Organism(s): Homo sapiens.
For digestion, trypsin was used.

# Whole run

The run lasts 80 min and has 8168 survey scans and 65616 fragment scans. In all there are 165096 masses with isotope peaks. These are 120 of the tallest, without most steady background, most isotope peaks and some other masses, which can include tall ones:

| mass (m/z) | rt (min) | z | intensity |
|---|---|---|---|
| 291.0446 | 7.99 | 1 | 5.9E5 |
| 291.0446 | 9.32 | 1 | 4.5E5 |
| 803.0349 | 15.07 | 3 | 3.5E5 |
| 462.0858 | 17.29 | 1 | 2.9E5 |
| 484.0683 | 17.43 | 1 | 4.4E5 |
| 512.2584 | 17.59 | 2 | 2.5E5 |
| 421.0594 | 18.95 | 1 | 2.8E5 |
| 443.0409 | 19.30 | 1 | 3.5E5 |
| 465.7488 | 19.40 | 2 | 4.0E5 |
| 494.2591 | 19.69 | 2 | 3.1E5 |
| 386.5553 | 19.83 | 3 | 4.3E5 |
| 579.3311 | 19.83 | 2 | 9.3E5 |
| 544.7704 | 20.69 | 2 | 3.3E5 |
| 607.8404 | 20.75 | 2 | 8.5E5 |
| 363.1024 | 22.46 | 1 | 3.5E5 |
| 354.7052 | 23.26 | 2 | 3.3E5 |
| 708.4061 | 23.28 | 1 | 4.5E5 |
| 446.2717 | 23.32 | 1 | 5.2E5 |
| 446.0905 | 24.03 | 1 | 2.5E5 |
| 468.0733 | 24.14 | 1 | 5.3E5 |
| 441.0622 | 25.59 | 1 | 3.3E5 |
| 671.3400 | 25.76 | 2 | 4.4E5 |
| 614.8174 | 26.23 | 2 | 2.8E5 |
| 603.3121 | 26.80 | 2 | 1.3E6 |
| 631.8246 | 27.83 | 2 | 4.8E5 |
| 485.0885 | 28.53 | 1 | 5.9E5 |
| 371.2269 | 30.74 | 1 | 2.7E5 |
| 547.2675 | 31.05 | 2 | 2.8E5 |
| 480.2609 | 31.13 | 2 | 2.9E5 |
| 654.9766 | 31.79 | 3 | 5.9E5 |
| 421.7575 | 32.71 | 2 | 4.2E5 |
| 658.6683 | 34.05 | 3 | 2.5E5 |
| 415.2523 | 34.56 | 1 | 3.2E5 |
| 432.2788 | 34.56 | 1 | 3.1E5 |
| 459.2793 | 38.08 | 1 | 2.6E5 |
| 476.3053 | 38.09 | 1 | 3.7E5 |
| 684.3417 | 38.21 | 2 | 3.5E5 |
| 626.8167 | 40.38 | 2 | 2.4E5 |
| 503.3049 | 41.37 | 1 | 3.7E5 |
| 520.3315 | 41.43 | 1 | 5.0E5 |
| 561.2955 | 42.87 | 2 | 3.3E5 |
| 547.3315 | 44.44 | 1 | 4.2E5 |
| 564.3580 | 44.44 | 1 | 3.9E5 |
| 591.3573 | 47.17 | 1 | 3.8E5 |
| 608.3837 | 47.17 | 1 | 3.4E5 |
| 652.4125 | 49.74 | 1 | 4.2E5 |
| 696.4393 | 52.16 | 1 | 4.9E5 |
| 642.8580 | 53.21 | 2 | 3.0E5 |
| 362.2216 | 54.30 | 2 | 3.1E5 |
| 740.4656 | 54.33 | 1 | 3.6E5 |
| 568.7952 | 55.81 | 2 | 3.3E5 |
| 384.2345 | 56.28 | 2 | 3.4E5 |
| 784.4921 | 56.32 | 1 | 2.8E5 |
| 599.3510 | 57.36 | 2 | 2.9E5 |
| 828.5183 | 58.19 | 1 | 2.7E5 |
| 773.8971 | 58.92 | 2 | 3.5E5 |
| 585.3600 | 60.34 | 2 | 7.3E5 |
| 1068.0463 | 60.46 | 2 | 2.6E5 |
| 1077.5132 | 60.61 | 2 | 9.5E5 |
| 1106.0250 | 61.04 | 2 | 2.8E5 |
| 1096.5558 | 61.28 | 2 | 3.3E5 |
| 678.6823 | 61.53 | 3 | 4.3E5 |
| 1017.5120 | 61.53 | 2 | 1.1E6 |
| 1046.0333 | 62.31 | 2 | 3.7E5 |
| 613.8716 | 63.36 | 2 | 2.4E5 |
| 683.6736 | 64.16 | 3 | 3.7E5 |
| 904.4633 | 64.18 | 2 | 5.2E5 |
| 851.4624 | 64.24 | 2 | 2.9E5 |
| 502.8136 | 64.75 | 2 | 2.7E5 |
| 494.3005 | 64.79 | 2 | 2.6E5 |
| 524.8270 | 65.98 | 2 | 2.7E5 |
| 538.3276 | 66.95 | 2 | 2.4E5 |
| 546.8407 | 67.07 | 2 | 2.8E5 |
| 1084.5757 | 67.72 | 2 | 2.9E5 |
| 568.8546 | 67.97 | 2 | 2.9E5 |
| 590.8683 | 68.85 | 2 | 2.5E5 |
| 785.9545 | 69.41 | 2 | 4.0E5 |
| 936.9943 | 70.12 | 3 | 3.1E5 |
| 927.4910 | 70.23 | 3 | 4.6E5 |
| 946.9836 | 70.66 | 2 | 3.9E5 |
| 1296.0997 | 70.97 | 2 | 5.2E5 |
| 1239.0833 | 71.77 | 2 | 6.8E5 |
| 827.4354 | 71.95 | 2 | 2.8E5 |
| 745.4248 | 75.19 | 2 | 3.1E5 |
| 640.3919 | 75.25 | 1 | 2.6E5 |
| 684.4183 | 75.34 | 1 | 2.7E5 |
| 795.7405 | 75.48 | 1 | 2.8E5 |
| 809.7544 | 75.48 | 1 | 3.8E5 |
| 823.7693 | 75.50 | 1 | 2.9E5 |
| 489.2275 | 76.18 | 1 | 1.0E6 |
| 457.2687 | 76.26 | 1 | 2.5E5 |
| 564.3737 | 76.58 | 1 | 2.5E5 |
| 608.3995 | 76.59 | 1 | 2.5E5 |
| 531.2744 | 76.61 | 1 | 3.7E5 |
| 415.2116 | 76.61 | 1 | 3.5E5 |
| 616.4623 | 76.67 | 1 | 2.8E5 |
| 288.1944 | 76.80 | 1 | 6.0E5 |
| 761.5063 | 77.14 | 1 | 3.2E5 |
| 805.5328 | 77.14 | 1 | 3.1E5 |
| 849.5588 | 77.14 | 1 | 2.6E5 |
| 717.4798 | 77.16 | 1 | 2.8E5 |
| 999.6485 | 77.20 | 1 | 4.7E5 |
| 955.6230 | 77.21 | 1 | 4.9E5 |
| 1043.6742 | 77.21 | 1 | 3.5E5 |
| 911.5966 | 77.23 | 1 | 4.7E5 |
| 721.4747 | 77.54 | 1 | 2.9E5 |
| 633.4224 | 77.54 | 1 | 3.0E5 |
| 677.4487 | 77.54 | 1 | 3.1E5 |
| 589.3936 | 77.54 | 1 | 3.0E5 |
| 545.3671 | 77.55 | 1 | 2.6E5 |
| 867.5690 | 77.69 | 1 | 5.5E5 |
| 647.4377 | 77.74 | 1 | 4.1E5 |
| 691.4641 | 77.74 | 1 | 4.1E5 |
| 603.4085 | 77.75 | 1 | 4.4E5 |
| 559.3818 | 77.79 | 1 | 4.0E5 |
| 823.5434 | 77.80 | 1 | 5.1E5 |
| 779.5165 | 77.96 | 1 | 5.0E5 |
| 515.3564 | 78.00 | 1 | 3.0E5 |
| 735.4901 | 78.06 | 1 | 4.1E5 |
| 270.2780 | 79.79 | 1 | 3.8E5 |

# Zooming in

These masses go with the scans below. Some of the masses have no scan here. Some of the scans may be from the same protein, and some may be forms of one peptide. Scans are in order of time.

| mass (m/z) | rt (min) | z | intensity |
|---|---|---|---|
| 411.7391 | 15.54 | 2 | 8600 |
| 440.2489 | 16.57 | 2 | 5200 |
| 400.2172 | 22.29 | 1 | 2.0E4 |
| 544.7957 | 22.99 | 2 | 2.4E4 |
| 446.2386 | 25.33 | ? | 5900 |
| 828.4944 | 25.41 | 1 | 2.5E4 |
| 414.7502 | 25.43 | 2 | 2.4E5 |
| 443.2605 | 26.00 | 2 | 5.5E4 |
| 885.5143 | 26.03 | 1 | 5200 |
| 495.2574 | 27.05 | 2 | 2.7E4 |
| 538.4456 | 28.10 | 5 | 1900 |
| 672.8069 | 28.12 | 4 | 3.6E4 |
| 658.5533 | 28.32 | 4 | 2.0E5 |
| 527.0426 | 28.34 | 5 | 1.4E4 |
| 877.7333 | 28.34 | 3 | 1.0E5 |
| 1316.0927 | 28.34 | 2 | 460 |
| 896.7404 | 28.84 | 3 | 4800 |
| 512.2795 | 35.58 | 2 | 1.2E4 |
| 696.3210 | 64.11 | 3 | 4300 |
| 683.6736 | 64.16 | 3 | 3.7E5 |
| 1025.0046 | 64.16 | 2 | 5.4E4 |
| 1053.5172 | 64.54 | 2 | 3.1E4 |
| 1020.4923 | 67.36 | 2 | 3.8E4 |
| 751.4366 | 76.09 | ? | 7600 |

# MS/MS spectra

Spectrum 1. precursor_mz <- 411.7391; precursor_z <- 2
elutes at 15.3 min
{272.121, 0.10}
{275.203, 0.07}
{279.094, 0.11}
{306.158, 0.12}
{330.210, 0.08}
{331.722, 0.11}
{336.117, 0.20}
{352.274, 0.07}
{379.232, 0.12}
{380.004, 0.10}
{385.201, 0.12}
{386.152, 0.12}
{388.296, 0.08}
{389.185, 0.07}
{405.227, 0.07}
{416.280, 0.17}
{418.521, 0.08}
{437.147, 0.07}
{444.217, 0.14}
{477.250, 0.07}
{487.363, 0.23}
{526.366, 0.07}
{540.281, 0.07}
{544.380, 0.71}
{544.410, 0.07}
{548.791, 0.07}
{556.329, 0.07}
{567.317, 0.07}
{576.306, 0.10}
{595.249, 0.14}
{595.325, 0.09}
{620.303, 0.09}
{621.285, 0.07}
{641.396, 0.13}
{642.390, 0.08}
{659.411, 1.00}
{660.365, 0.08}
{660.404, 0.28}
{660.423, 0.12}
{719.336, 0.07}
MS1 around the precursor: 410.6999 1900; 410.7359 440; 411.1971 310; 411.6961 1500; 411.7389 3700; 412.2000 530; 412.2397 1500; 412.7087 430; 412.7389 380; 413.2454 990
ID: YDGVIKK (0.99)
Source protein: Lipoamide acyltransferase component of branched-chain alpha-keto acid dehydrogenase complex, mitochondrial (DBT, P11182)
Fragment assignments: 275.203 = y2, 279.094 = b2, 330.210 = y6++, 336.117 = b3, 388.296 = y3, 487.363 = y4, 544.380 = y5, 641.396 = y6-H2O, 642.390 = y6-NH3, 659.411 = y6

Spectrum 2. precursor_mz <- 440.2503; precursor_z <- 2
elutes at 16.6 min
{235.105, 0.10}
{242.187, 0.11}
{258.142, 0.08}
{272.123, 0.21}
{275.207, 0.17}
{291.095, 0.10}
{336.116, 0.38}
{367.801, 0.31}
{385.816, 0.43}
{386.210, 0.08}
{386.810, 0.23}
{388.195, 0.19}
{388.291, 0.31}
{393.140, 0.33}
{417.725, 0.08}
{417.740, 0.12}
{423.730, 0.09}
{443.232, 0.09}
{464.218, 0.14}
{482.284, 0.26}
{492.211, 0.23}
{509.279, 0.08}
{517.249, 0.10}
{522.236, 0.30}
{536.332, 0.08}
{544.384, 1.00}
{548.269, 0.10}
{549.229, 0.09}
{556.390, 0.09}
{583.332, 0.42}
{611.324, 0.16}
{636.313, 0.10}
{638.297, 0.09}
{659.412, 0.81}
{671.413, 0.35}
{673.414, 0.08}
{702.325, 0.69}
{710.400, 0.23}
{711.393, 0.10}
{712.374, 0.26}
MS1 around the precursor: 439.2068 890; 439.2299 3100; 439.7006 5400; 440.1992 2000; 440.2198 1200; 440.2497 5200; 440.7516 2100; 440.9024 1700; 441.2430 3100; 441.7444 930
Compared with scan 1, this peptide measures about 57.02 Da heavier. The peaks in common include that scan's y2, y3, y5 and y6. Shifted by that mass: scan 1's b2 to 336.116, b3 to 393.140.
ID: (cam)-YDGVIKK (0.85)
Source protein: Lipoamide acyltransferase component of branched-chain alpha-keto acid dehydrogenase complex, mitochondrial (DBT, P11182)
Fragment assignments: 272.123 = int. DGV, 275.207 = y2, 336.116 = b2, 388.291 = y3, 393.140 = b3, 492.211 = b4, 544.384 = y5, 659.412 = y6

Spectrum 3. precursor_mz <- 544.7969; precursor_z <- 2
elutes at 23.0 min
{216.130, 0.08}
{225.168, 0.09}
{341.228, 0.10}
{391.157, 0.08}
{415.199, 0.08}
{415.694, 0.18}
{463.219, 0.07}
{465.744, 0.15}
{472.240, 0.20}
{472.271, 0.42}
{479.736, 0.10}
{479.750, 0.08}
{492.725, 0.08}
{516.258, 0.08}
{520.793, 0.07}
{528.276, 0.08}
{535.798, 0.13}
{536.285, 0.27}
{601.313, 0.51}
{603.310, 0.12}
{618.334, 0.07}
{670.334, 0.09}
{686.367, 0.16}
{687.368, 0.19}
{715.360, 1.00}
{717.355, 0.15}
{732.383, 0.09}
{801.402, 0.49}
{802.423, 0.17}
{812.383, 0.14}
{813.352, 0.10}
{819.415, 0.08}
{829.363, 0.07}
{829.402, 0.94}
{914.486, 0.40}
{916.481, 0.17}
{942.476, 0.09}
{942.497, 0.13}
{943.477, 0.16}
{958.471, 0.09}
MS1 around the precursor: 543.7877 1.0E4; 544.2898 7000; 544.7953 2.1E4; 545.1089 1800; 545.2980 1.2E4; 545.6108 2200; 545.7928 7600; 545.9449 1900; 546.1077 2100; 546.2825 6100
ID: RLAMENNIK (0.99)
Source protein: Lipoamide acyltransferase component of branched-chain alpha-keto acid dehydrogenase complex, mitochondrial (DBT, P11182)
Fragment assignments: 341.228 = b3, 415.199 = b7++, 472.271 = b4, 535.798 = precursor-H2O++, 536.285 = precursor-NH3++, 601.313 = b5, 715.360 = b6, 801.402 = y7-H2O, 812.383 = b7-NH3, 819.415 = y7, 829.402 = b7, 914.486 = y8-H2O, 942.476 = b8

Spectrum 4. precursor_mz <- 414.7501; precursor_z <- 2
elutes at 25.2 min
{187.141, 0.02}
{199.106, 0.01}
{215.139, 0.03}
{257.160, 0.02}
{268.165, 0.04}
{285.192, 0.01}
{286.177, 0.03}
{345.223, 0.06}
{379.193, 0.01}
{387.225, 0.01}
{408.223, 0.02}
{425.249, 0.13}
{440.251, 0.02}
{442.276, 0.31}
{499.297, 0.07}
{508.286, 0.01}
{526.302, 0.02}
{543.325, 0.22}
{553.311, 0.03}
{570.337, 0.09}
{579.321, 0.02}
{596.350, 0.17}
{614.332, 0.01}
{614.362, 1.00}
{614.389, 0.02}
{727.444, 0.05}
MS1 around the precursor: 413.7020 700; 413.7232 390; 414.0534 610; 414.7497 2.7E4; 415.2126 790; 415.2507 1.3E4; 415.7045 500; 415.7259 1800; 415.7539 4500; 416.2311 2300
ID: TLATPAVR (0.99)
Source protein: Lipoamide acyltransferase component of branched-chain alpha-keto acid dehydrogenase complex, mitochondrial (DBT, P11182)
Fragment assignments: 187.141 = a2, 199.106 = int. TP, 215.139 = b2, 257.160 = y2-NH3, 268.165 = b3-H2O, 286.177 = b3, 345.223 = y3, 387.225 = b4, 425.249 = y4-NH3, 442.276 = y4, 526.302 = y5-NH3, 543.325 = y5, 596.350 = y6-H2O, 614.362 = y6, 727.444 = y7

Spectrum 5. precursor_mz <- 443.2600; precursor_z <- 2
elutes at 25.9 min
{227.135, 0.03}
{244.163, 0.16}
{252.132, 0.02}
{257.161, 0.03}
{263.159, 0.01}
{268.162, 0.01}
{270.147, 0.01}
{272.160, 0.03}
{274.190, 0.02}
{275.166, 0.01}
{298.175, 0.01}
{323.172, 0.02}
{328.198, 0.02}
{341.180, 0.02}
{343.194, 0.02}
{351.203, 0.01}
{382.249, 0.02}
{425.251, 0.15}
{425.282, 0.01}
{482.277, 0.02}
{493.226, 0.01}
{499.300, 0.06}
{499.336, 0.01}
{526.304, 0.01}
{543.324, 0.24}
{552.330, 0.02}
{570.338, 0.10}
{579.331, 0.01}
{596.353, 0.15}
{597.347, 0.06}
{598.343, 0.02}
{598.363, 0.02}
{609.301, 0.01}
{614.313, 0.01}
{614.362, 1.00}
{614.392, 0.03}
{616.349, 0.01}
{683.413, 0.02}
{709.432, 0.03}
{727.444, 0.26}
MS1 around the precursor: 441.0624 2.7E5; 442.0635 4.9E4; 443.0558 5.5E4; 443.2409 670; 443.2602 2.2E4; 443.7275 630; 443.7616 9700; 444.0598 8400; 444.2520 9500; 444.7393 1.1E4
Relative to scan 4, the neutral mass is about 57.02 Da heavier. The peaks in common include that scan's y5, y6 and y7. Moved by the same mass: scan 4's b2 to 272.160, b3 to 343.194.
ID: (cam)-TLATPAVR (0.85)
Source protein: Lipoamide acyltransferase component of branched-chain alpha-keto acid dehydrogenase complex, mitochondrial (DBT, P11182)
Fragment assignments: 244.163 = a2, 252.132 = int. ATP-H2O, 257.161 = y2-NH3, 263.159 = y5-H2O++, 270.147 = int. ATP, 272.160 = b2, 274.190 = y2, 328.198 = y3-NH3, 341.180 = int. ATPA, 343.194 = b3, 425.251 = y4-NH3, 543.324 = y5, 596.353 = y6-H2O, 614.362 = y6, 709.432 = y7-H2O, 727.444 = y7

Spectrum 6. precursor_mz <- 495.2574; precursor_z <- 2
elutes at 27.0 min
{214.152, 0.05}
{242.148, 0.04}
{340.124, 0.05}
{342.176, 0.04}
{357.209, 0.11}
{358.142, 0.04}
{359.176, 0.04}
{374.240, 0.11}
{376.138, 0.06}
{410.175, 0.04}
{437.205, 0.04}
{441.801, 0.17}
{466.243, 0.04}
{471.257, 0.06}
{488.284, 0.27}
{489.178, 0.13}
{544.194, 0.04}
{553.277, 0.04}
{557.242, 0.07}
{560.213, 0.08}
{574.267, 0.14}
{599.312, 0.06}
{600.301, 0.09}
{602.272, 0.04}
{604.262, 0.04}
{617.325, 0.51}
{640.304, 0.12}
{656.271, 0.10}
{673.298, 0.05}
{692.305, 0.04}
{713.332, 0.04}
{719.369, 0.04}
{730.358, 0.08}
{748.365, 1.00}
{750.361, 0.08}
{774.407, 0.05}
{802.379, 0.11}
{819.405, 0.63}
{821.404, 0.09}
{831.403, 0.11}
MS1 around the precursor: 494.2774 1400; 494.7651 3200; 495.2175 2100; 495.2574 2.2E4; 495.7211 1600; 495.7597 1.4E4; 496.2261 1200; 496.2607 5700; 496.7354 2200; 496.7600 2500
ID: (cam)-LAMENNIK (0.85)
Source protein: Lipoamide acyltransferase component of branched-chain alpha-keto acid dehydrogenase complex, mitochondrial (DBT, P11182)
Fragment assignments: 214.152 = a2, 242.148 = b2, 342.176 = int. NNI, 357.209 = y3-NH3, 374.240 = y3, 471.257 = y4-NH3, 488.284 = y4, 489.178 = int. MENN, 599.312 = y5-H2O, 600.301 = y5-NH3, 617.325 = y5, 730.358 = y6-H2O, 748.365 = y6, 802.379 = y7-NH3, 819.405 = y7

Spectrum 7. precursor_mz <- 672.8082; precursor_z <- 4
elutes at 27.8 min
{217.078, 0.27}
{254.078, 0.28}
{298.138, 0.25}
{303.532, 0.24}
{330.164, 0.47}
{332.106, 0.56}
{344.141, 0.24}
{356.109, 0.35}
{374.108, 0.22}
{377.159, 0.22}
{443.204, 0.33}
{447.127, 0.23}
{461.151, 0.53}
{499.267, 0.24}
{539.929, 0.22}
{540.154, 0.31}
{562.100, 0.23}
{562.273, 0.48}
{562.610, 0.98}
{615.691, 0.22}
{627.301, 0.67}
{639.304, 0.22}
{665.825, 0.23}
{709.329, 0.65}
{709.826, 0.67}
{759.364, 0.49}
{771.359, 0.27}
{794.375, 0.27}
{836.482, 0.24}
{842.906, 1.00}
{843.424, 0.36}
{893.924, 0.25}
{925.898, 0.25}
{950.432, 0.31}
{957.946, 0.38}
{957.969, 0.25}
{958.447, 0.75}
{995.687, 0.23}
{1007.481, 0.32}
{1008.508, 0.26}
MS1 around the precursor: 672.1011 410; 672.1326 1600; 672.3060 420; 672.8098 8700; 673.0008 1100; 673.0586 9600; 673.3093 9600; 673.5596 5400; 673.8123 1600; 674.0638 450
ID: DSEEDVVETPAVSHDEHTH(cam)QEIK (0.10) or DSEEDVVETPAVSHDEH(cam)THQEIK (0.10) or DSEEDVVETPAVSH(cam)DEHTHQEIK (0.10)
These differ only in where the modification sits.
Source protein: Lipoamide acyltransferase component of branched-chain alpha-keto acid dehydrogenase complex, mitochondrial (DBT, P11182), if the peptide is right
Fragment assignments for the leading candidate: 330.164 = int. VET, 332.106 = b3, 461.151 = b4, 562.273 = y14+++, 709.329 = y11++, 709.826 = y11++ M+1, 794.375 = y13++, 842.906 = y14++, 957.946 = y16++, 958.447 = y16++ M+1, 1007.481 = y17++

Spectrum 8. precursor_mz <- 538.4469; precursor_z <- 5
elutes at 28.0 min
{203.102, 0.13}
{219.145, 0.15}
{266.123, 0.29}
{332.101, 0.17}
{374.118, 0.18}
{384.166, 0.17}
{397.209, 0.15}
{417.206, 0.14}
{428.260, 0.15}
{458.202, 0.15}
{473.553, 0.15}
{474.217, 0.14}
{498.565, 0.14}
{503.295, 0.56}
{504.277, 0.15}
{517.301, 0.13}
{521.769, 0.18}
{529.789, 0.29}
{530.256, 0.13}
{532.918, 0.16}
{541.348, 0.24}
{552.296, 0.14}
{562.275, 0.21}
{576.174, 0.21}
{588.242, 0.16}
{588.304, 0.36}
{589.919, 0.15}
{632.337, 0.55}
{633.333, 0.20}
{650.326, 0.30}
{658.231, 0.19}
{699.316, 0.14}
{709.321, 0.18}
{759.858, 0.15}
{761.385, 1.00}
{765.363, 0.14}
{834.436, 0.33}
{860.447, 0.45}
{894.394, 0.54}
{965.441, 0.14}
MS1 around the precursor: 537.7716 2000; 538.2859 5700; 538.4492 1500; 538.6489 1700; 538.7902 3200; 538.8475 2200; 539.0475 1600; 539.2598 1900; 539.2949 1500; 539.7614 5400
ID: DSEEDVVETPAVSHDEHTH(cam)QEIK (0.10) or DSEEDVVETPAVSHDEH(cam)THQEIK (0.10) or DSEEDVVETPAVSH(cam)DEHTHQEIK (0.10)
These differ only in where the modification sits.
Source protein: Lipoamide acyltransferase component of branched-chain alpha-keto acid dehydrogenase complex, mitochondrial (DBT, P11182), if the peptide is right
Fragment assignments for the leading candidate: 517.301 = y4, 562.275 = y14+++, 576.174 = b5, 709.321 = y11++

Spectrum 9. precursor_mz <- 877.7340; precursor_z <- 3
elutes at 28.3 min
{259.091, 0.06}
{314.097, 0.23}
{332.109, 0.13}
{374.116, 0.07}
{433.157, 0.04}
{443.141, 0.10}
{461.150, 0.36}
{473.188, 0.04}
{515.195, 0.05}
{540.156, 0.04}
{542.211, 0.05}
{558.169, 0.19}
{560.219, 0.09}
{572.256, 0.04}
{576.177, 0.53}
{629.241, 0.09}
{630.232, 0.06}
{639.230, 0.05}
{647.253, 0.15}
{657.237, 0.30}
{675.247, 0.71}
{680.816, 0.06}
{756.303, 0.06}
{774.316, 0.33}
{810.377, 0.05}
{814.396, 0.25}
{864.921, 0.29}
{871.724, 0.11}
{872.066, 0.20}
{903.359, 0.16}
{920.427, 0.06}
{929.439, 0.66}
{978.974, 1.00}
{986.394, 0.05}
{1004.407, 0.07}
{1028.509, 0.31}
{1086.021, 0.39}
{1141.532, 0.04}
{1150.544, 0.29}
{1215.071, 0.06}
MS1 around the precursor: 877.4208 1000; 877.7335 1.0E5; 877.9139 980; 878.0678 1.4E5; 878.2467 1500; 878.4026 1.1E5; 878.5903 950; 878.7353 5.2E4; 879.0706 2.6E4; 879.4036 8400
ID: DSEEDVVETPAVSHDEHTHQEIK (0.90)
Source protein: Lipoamide acyltransferase component of branched-chain alpha-keto acid dehydrogenase complex, mitochondrial (DBT, P11182)
Fragment assignments: 259.091 = int. EE, 314.097 = b3-H2O, 332.109 = b3, 433.157 = a4, 443.141 = b4-H2O, 461.150 = b4, 473.188 = int. EEDV, 558.169 = b5-H2O, 576.177 = b5, 647.253 = a6, 657.237 = b6-H2O, 675.247 = b6, 680.816 = y11++, 756.303 = b7-H2O, 774.316 = b7, 810.377 = y21+++, 814.396 = y14++, 864.921 = y15++, 871.724 = precursor-H2O+++, 872.066 = precursor-H2O+++ M+1, 903.359 = b8, 920.427 = y16-H2O++, 929.439 = y16++, 978.974 = y17++, 986.394 = b9-H2O, 1004.407 = b9, 1028.509 = y18++, 1086.021 = y19++, 1141.532 = y20-H2O++, 1150.544 = y20++, 1215.071 = y21++

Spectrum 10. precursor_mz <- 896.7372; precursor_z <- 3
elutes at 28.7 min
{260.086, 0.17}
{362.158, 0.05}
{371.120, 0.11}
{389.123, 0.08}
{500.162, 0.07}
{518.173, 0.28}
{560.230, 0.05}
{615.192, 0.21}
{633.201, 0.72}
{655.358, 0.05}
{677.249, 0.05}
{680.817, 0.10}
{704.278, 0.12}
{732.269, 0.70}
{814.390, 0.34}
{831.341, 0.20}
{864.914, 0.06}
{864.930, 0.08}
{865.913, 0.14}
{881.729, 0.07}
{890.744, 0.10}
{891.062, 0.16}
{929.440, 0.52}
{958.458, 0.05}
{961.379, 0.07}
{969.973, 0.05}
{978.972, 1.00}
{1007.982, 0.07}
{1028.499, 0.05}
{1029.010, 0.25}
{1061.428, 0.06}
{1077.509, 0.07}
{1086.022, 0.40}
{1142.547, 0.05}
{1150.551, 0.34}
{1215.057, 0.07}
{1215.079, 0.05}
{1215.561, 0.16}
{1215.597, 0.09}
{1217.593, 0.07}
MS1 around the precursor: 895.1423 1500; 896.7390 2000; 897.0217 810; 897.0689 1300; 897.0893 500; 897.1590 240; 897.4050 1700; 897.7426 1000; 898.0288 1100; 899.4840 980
ID: (cam)-DSEEDVVETPAVSHDEHTHQEIK (0.35)
Source protein: Lipoamide acyltransferase component of branched-chain alpha-keto acid dehydrogenase complex, mitochondrial (DBT, P11182), if the peptide is right
Fragment assignments: 260.086 = b2, 371.120 = b3-H2O, 389.123 = b3, 500.162 = b4-H2O, 518.173 = b4, 615.192 = b5-H2O, 633.201 = b5, 680.817 = y11++, 704.278 = a6, 732.269 = b6, 814.390 = y14++, 831.341 = b7, 864.914 = y15++, 890.744 = precursor-H2O+++, 891.062 = precursor-NH3+++, 929.440 = y16++, 969.973 = y17-H2O++, 978.972 = y17++, 1028.499 = y18++, 1061.428 = b9, 1077.509 = y19-NH3++, 1086.022 = y19++, 1150.551 = y20++, 1215.057 = y21++, 1215.561 = y21++ M+1

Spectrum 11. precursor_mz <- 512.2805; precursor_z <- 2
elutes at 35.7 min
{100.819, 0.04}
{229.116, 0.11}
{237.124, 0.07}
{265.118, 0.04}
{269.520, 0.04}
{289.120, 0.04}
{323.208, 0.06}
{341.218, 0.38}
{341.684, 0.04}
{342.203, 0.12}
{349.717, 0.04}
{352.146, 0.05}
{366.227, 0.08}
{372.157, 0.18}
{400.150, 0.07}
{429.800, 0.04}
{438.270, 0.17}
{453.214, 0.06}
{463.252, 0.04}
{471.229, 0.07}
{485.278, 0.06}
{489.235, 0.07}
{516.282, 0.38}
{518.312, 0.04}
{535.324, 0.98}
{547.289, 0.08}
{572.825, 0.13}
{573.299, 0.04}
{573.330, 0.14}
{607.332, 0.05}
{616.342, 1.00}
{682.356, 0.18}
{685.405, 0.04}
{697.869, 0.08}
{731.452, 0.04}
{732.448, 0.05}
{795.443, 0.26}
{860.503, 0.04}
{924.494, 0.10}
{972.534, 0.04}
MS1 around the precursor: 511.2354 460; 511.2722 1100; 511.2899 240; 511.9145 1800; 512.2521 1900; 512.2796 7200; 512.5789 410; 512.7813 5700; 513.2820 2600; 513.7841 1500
ID: VEIM(ox)PPPPK (0.99)
Source protein: Lipoamide acyltransferase component of branched-chain alpha-keto acid dehydrogenase complex, mitochondrial (DBT, P11182)
Fragment assignments: 229.116 = b2, 323.208 = y3-H2O, 341.218 = y3, 341.684 = y6++, 342.203 = b3, 438.270 = y4, 471.229 = b4-H2O, 489.235 = b4, 535.324 = y5, 682.356 = y6, 795.443 = y7, 924.494 = y8

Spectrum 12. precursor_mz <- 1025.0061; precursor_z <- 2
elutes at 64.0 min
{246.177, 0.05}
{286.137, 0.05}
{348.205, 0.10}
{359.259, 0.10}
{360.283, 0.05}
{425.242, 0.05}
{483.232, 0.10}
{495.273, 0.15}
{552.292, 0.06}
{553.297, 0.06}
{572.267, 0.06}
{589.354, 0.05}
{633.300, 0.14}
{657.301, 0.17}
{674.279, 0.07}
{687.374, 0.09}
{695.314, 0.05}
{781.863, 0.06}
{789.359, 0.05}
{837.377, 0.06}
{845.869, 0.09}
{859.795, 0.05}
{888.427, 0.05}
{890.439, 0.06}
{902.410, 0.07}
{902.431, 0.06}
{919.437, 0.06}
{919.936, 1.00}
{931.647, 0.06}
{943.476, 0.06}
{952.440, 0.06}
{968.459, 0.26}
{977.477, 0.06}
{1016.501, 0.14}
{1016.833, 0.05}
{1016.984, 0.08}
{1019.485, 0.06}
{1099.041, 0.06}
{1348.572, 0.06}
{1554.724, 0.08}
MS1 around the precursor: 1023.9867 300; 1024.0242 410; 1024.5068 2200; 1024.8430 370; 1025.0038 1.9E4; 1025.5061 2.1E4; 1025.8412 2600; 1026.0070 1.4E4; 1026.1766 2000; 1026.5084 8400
ID: IPHFGYC(cam)DEIDLTELVK (0.99)
Source protein: Lipoamide acyltransferase component of branched-chain alpha-keto acid dehydrogenase complex, mitochondrial (DBT, P11182)
Fragment assignments: 246.177 = y2, 348.205 = b3, 359.259 = y3, 495.273 = b4, 552.292 = b5, 589.354 = y5, 674.279 = b11++, 845.869 = b14++, 902.410 = b15++, 919.936 = y15++, 968.459 = y16++, 1016.501 = precursor-NH3++, 1554.724 = y13

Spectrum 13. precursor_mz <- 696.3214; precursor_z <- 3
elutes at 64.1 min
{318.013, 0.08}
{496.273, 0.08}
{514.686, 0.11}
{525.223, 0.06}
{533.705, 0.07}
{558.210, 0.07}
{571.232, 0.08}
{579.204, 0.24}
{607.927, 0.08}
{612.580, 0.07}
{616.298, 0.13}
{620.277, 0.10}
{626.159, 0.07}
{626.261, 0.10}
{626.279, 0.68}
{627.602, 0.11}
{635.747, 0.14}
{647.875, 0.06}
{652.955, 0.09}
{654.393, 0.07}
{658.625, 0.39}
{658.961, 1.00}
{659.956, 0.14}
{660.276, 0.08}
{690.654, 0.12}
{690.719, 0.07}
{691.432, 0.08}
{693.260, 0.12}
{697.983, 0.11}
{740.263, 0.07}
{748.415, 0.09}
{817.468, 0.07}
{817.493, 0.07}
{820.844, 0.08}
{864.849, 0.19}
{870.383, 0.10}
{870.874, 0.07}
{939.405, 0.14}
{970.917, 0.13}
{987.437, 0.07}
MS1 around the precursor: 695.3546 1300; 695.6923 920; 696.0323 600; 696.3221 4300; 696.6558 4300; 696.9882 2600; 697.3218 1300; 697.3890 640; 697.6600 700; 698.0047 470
ID: no reliable match

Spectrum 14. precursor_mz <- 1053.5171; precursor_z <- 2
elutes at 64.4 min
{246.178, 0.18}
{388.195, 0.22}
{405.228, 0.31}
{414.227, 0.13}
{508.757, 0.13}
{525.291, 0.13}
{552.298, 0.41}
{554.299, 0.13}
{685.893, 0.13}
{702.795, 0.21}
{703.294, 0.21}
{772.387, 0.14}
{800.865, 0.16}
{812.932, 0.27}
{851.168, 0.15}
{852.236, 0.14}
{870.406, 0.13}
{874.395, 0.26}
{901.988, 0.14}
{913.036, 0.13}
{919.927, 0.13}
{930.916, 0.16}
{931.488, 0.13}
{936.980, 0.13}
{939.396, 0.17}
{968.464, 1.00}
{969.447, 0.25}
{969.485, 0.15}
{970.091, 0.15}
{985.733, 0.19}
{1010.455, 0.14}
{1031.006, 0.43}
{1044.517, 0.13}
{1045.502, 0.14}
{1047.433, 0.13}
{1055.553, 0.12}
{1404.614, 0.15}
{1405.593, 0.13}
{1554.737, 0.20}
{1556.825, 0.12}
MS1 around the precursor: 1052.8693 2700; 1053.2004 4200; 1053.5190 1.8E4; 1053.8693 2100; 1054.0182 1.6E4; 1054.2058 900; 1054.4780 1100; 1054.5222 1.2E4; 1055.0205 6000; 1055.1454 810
ID: no reliable match

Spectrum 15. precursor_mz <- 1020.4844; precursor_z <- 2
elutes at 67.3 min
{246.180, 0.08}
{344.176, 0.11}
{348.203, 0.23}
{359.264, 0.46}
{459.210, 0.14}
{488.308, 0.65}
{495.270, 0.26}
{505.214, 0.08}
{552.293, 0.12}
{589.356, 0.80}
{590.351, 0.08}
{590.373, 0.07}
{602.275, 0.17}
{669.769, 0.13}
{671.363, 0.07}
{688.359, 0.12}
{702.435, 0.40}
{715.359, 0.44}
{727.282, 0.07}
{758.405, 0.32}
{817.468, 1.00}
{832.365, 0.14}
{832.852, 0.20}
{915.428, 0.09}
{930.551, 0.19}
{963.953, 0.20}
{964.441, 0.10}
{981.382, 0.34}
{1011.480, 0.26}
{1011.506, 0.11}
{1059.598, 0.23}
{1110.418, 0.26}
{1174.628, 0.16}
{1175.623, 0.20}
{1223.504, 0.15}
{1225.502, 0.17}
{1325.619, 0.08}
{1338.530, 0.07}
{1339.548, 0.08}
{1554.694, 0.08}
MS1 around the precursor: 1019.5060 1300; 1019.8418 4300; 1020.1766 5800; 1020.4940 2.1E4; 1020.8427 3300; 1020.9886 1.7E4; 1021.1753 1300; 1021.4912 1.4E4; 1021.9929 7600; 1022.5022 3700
Against scan 12, the neutral mass is about 9.04 Da lighter. The peaks in common include scan 12's b3, b4, b5, y2, y3 and y5. Shifted by that mass, divided by the ion's charge: scan 12's b11++ to 669.769, y15++ to 915.428, y16++ to 963.953.
ID: IPHFGYC(triox)DEIDLTELVK (0.90)
Source protein: Lipoamide acyltransferase component of branched-chain alpha-keto acid dehydrogenase complex, mitochondrial (DBT, P11182)
Fragment assignments: 246.180 = y2, 348.203 = b3, 359.264 = y3, 459.210 = int. DLTE, 488.308 = y4, 495.270 = b4, 552.293 = b5, 589.356 = y5, 602.275 = int. PHFGY, 669.769 = b11++, 702.435 = y6, 715.359 = b6, 817.468 = y7, 915.428 = y15++, 930.551 = y8, 963.953 = y16++, 981.382 = b8, 1011.480 = precursor-H2O++, 1059.598 = y9, 1110.418 = b9, 1174.628 = y10, 1175.623 = y10 M+1, 1223.504 = b10, 1325.619 = y11, 1338.530 = b11

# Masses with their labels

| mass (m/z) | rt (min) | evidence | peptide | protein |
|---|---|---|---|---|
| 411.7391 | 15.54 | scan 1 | YDGVIKK | DBT |
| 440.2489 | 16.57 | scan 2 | (cam)-YDGVIKK | DBT |
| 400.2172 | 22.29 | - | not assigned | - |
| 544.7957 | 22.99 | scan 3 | RLAMENNIK | DBT |
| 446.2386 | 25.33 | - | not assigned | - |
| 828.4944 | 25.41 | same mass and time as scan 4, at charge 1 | TLATPAVR | DBT |
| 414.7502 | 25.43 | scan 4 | TLATPAVR | DBT |
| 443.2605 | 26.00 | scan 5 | (cam)-TLATPAVR | DBT |
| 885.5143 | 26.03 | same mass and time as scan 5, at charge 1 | (cam)-TLATPAVR | DBT |
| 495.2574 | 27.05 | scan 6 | (cam)-LAMENNIK | DBT |
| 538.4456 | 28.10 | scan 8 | DSEEDVVETPAVSHDEHTH(cam)QEIK (only a guess) | DBT, if the peptide is right |
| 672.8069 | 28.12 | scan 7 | DSEEDVVETPAVSHDEHTH(cam)QEIK (only a guess) | DBT, if the peptide is right |
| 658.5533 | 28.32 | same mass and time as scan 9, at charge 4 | DSEEDVVETPAVSHDEHTHQEIK | DBT |
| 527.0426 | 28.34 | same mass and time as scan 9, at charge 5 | DSEEDVVETPAVSHDEHTHQEIK | DBT |
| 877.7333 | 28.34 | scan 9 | DSEEDVVETPAVSHDEHTHQEIK | DBT |
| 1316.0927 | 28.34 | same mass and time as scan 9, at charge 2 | DSEEDVVETPAVSHDEHTHQEIK | DBT |
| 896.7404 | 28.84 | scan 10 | (cam)-DSEEDVVETPAVSHDEHTHQEIK (only a guess) | DBT, if the peptide is right |
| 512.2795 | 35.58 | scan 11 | VEIM(ox)PPPPK | DBT |
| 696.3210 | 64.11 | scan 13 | not assigned | - |
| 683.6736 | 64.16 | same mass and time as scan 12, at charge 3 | IPHFGYC(cam)DEIDLTELVK | DBT |
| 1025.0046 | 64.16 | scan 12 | IPHFGYC(cam)DEIDLTELVK | DBT |
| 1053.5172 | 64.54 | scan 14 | not assigned | - |
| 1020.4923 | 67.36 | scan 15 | IPHFGYC(triox)DEIDLTELVK | DBT |
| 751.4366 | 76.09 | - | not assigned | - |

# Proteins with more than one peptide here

- Scans 1, 2, 3, 4, 5, 6, 9, 11, 12 and 15: 7 peptides of Lipoamide acyltransferase component of branched-chain alpha-keto acid dehydrogenase complex, mitochondrial (DBT, P11182). These scans cover residues 114-120, 145-167, 171-187, 223-231 and 273-289 of its 482 residues. Scans 7, 8 and 10 may belong here too.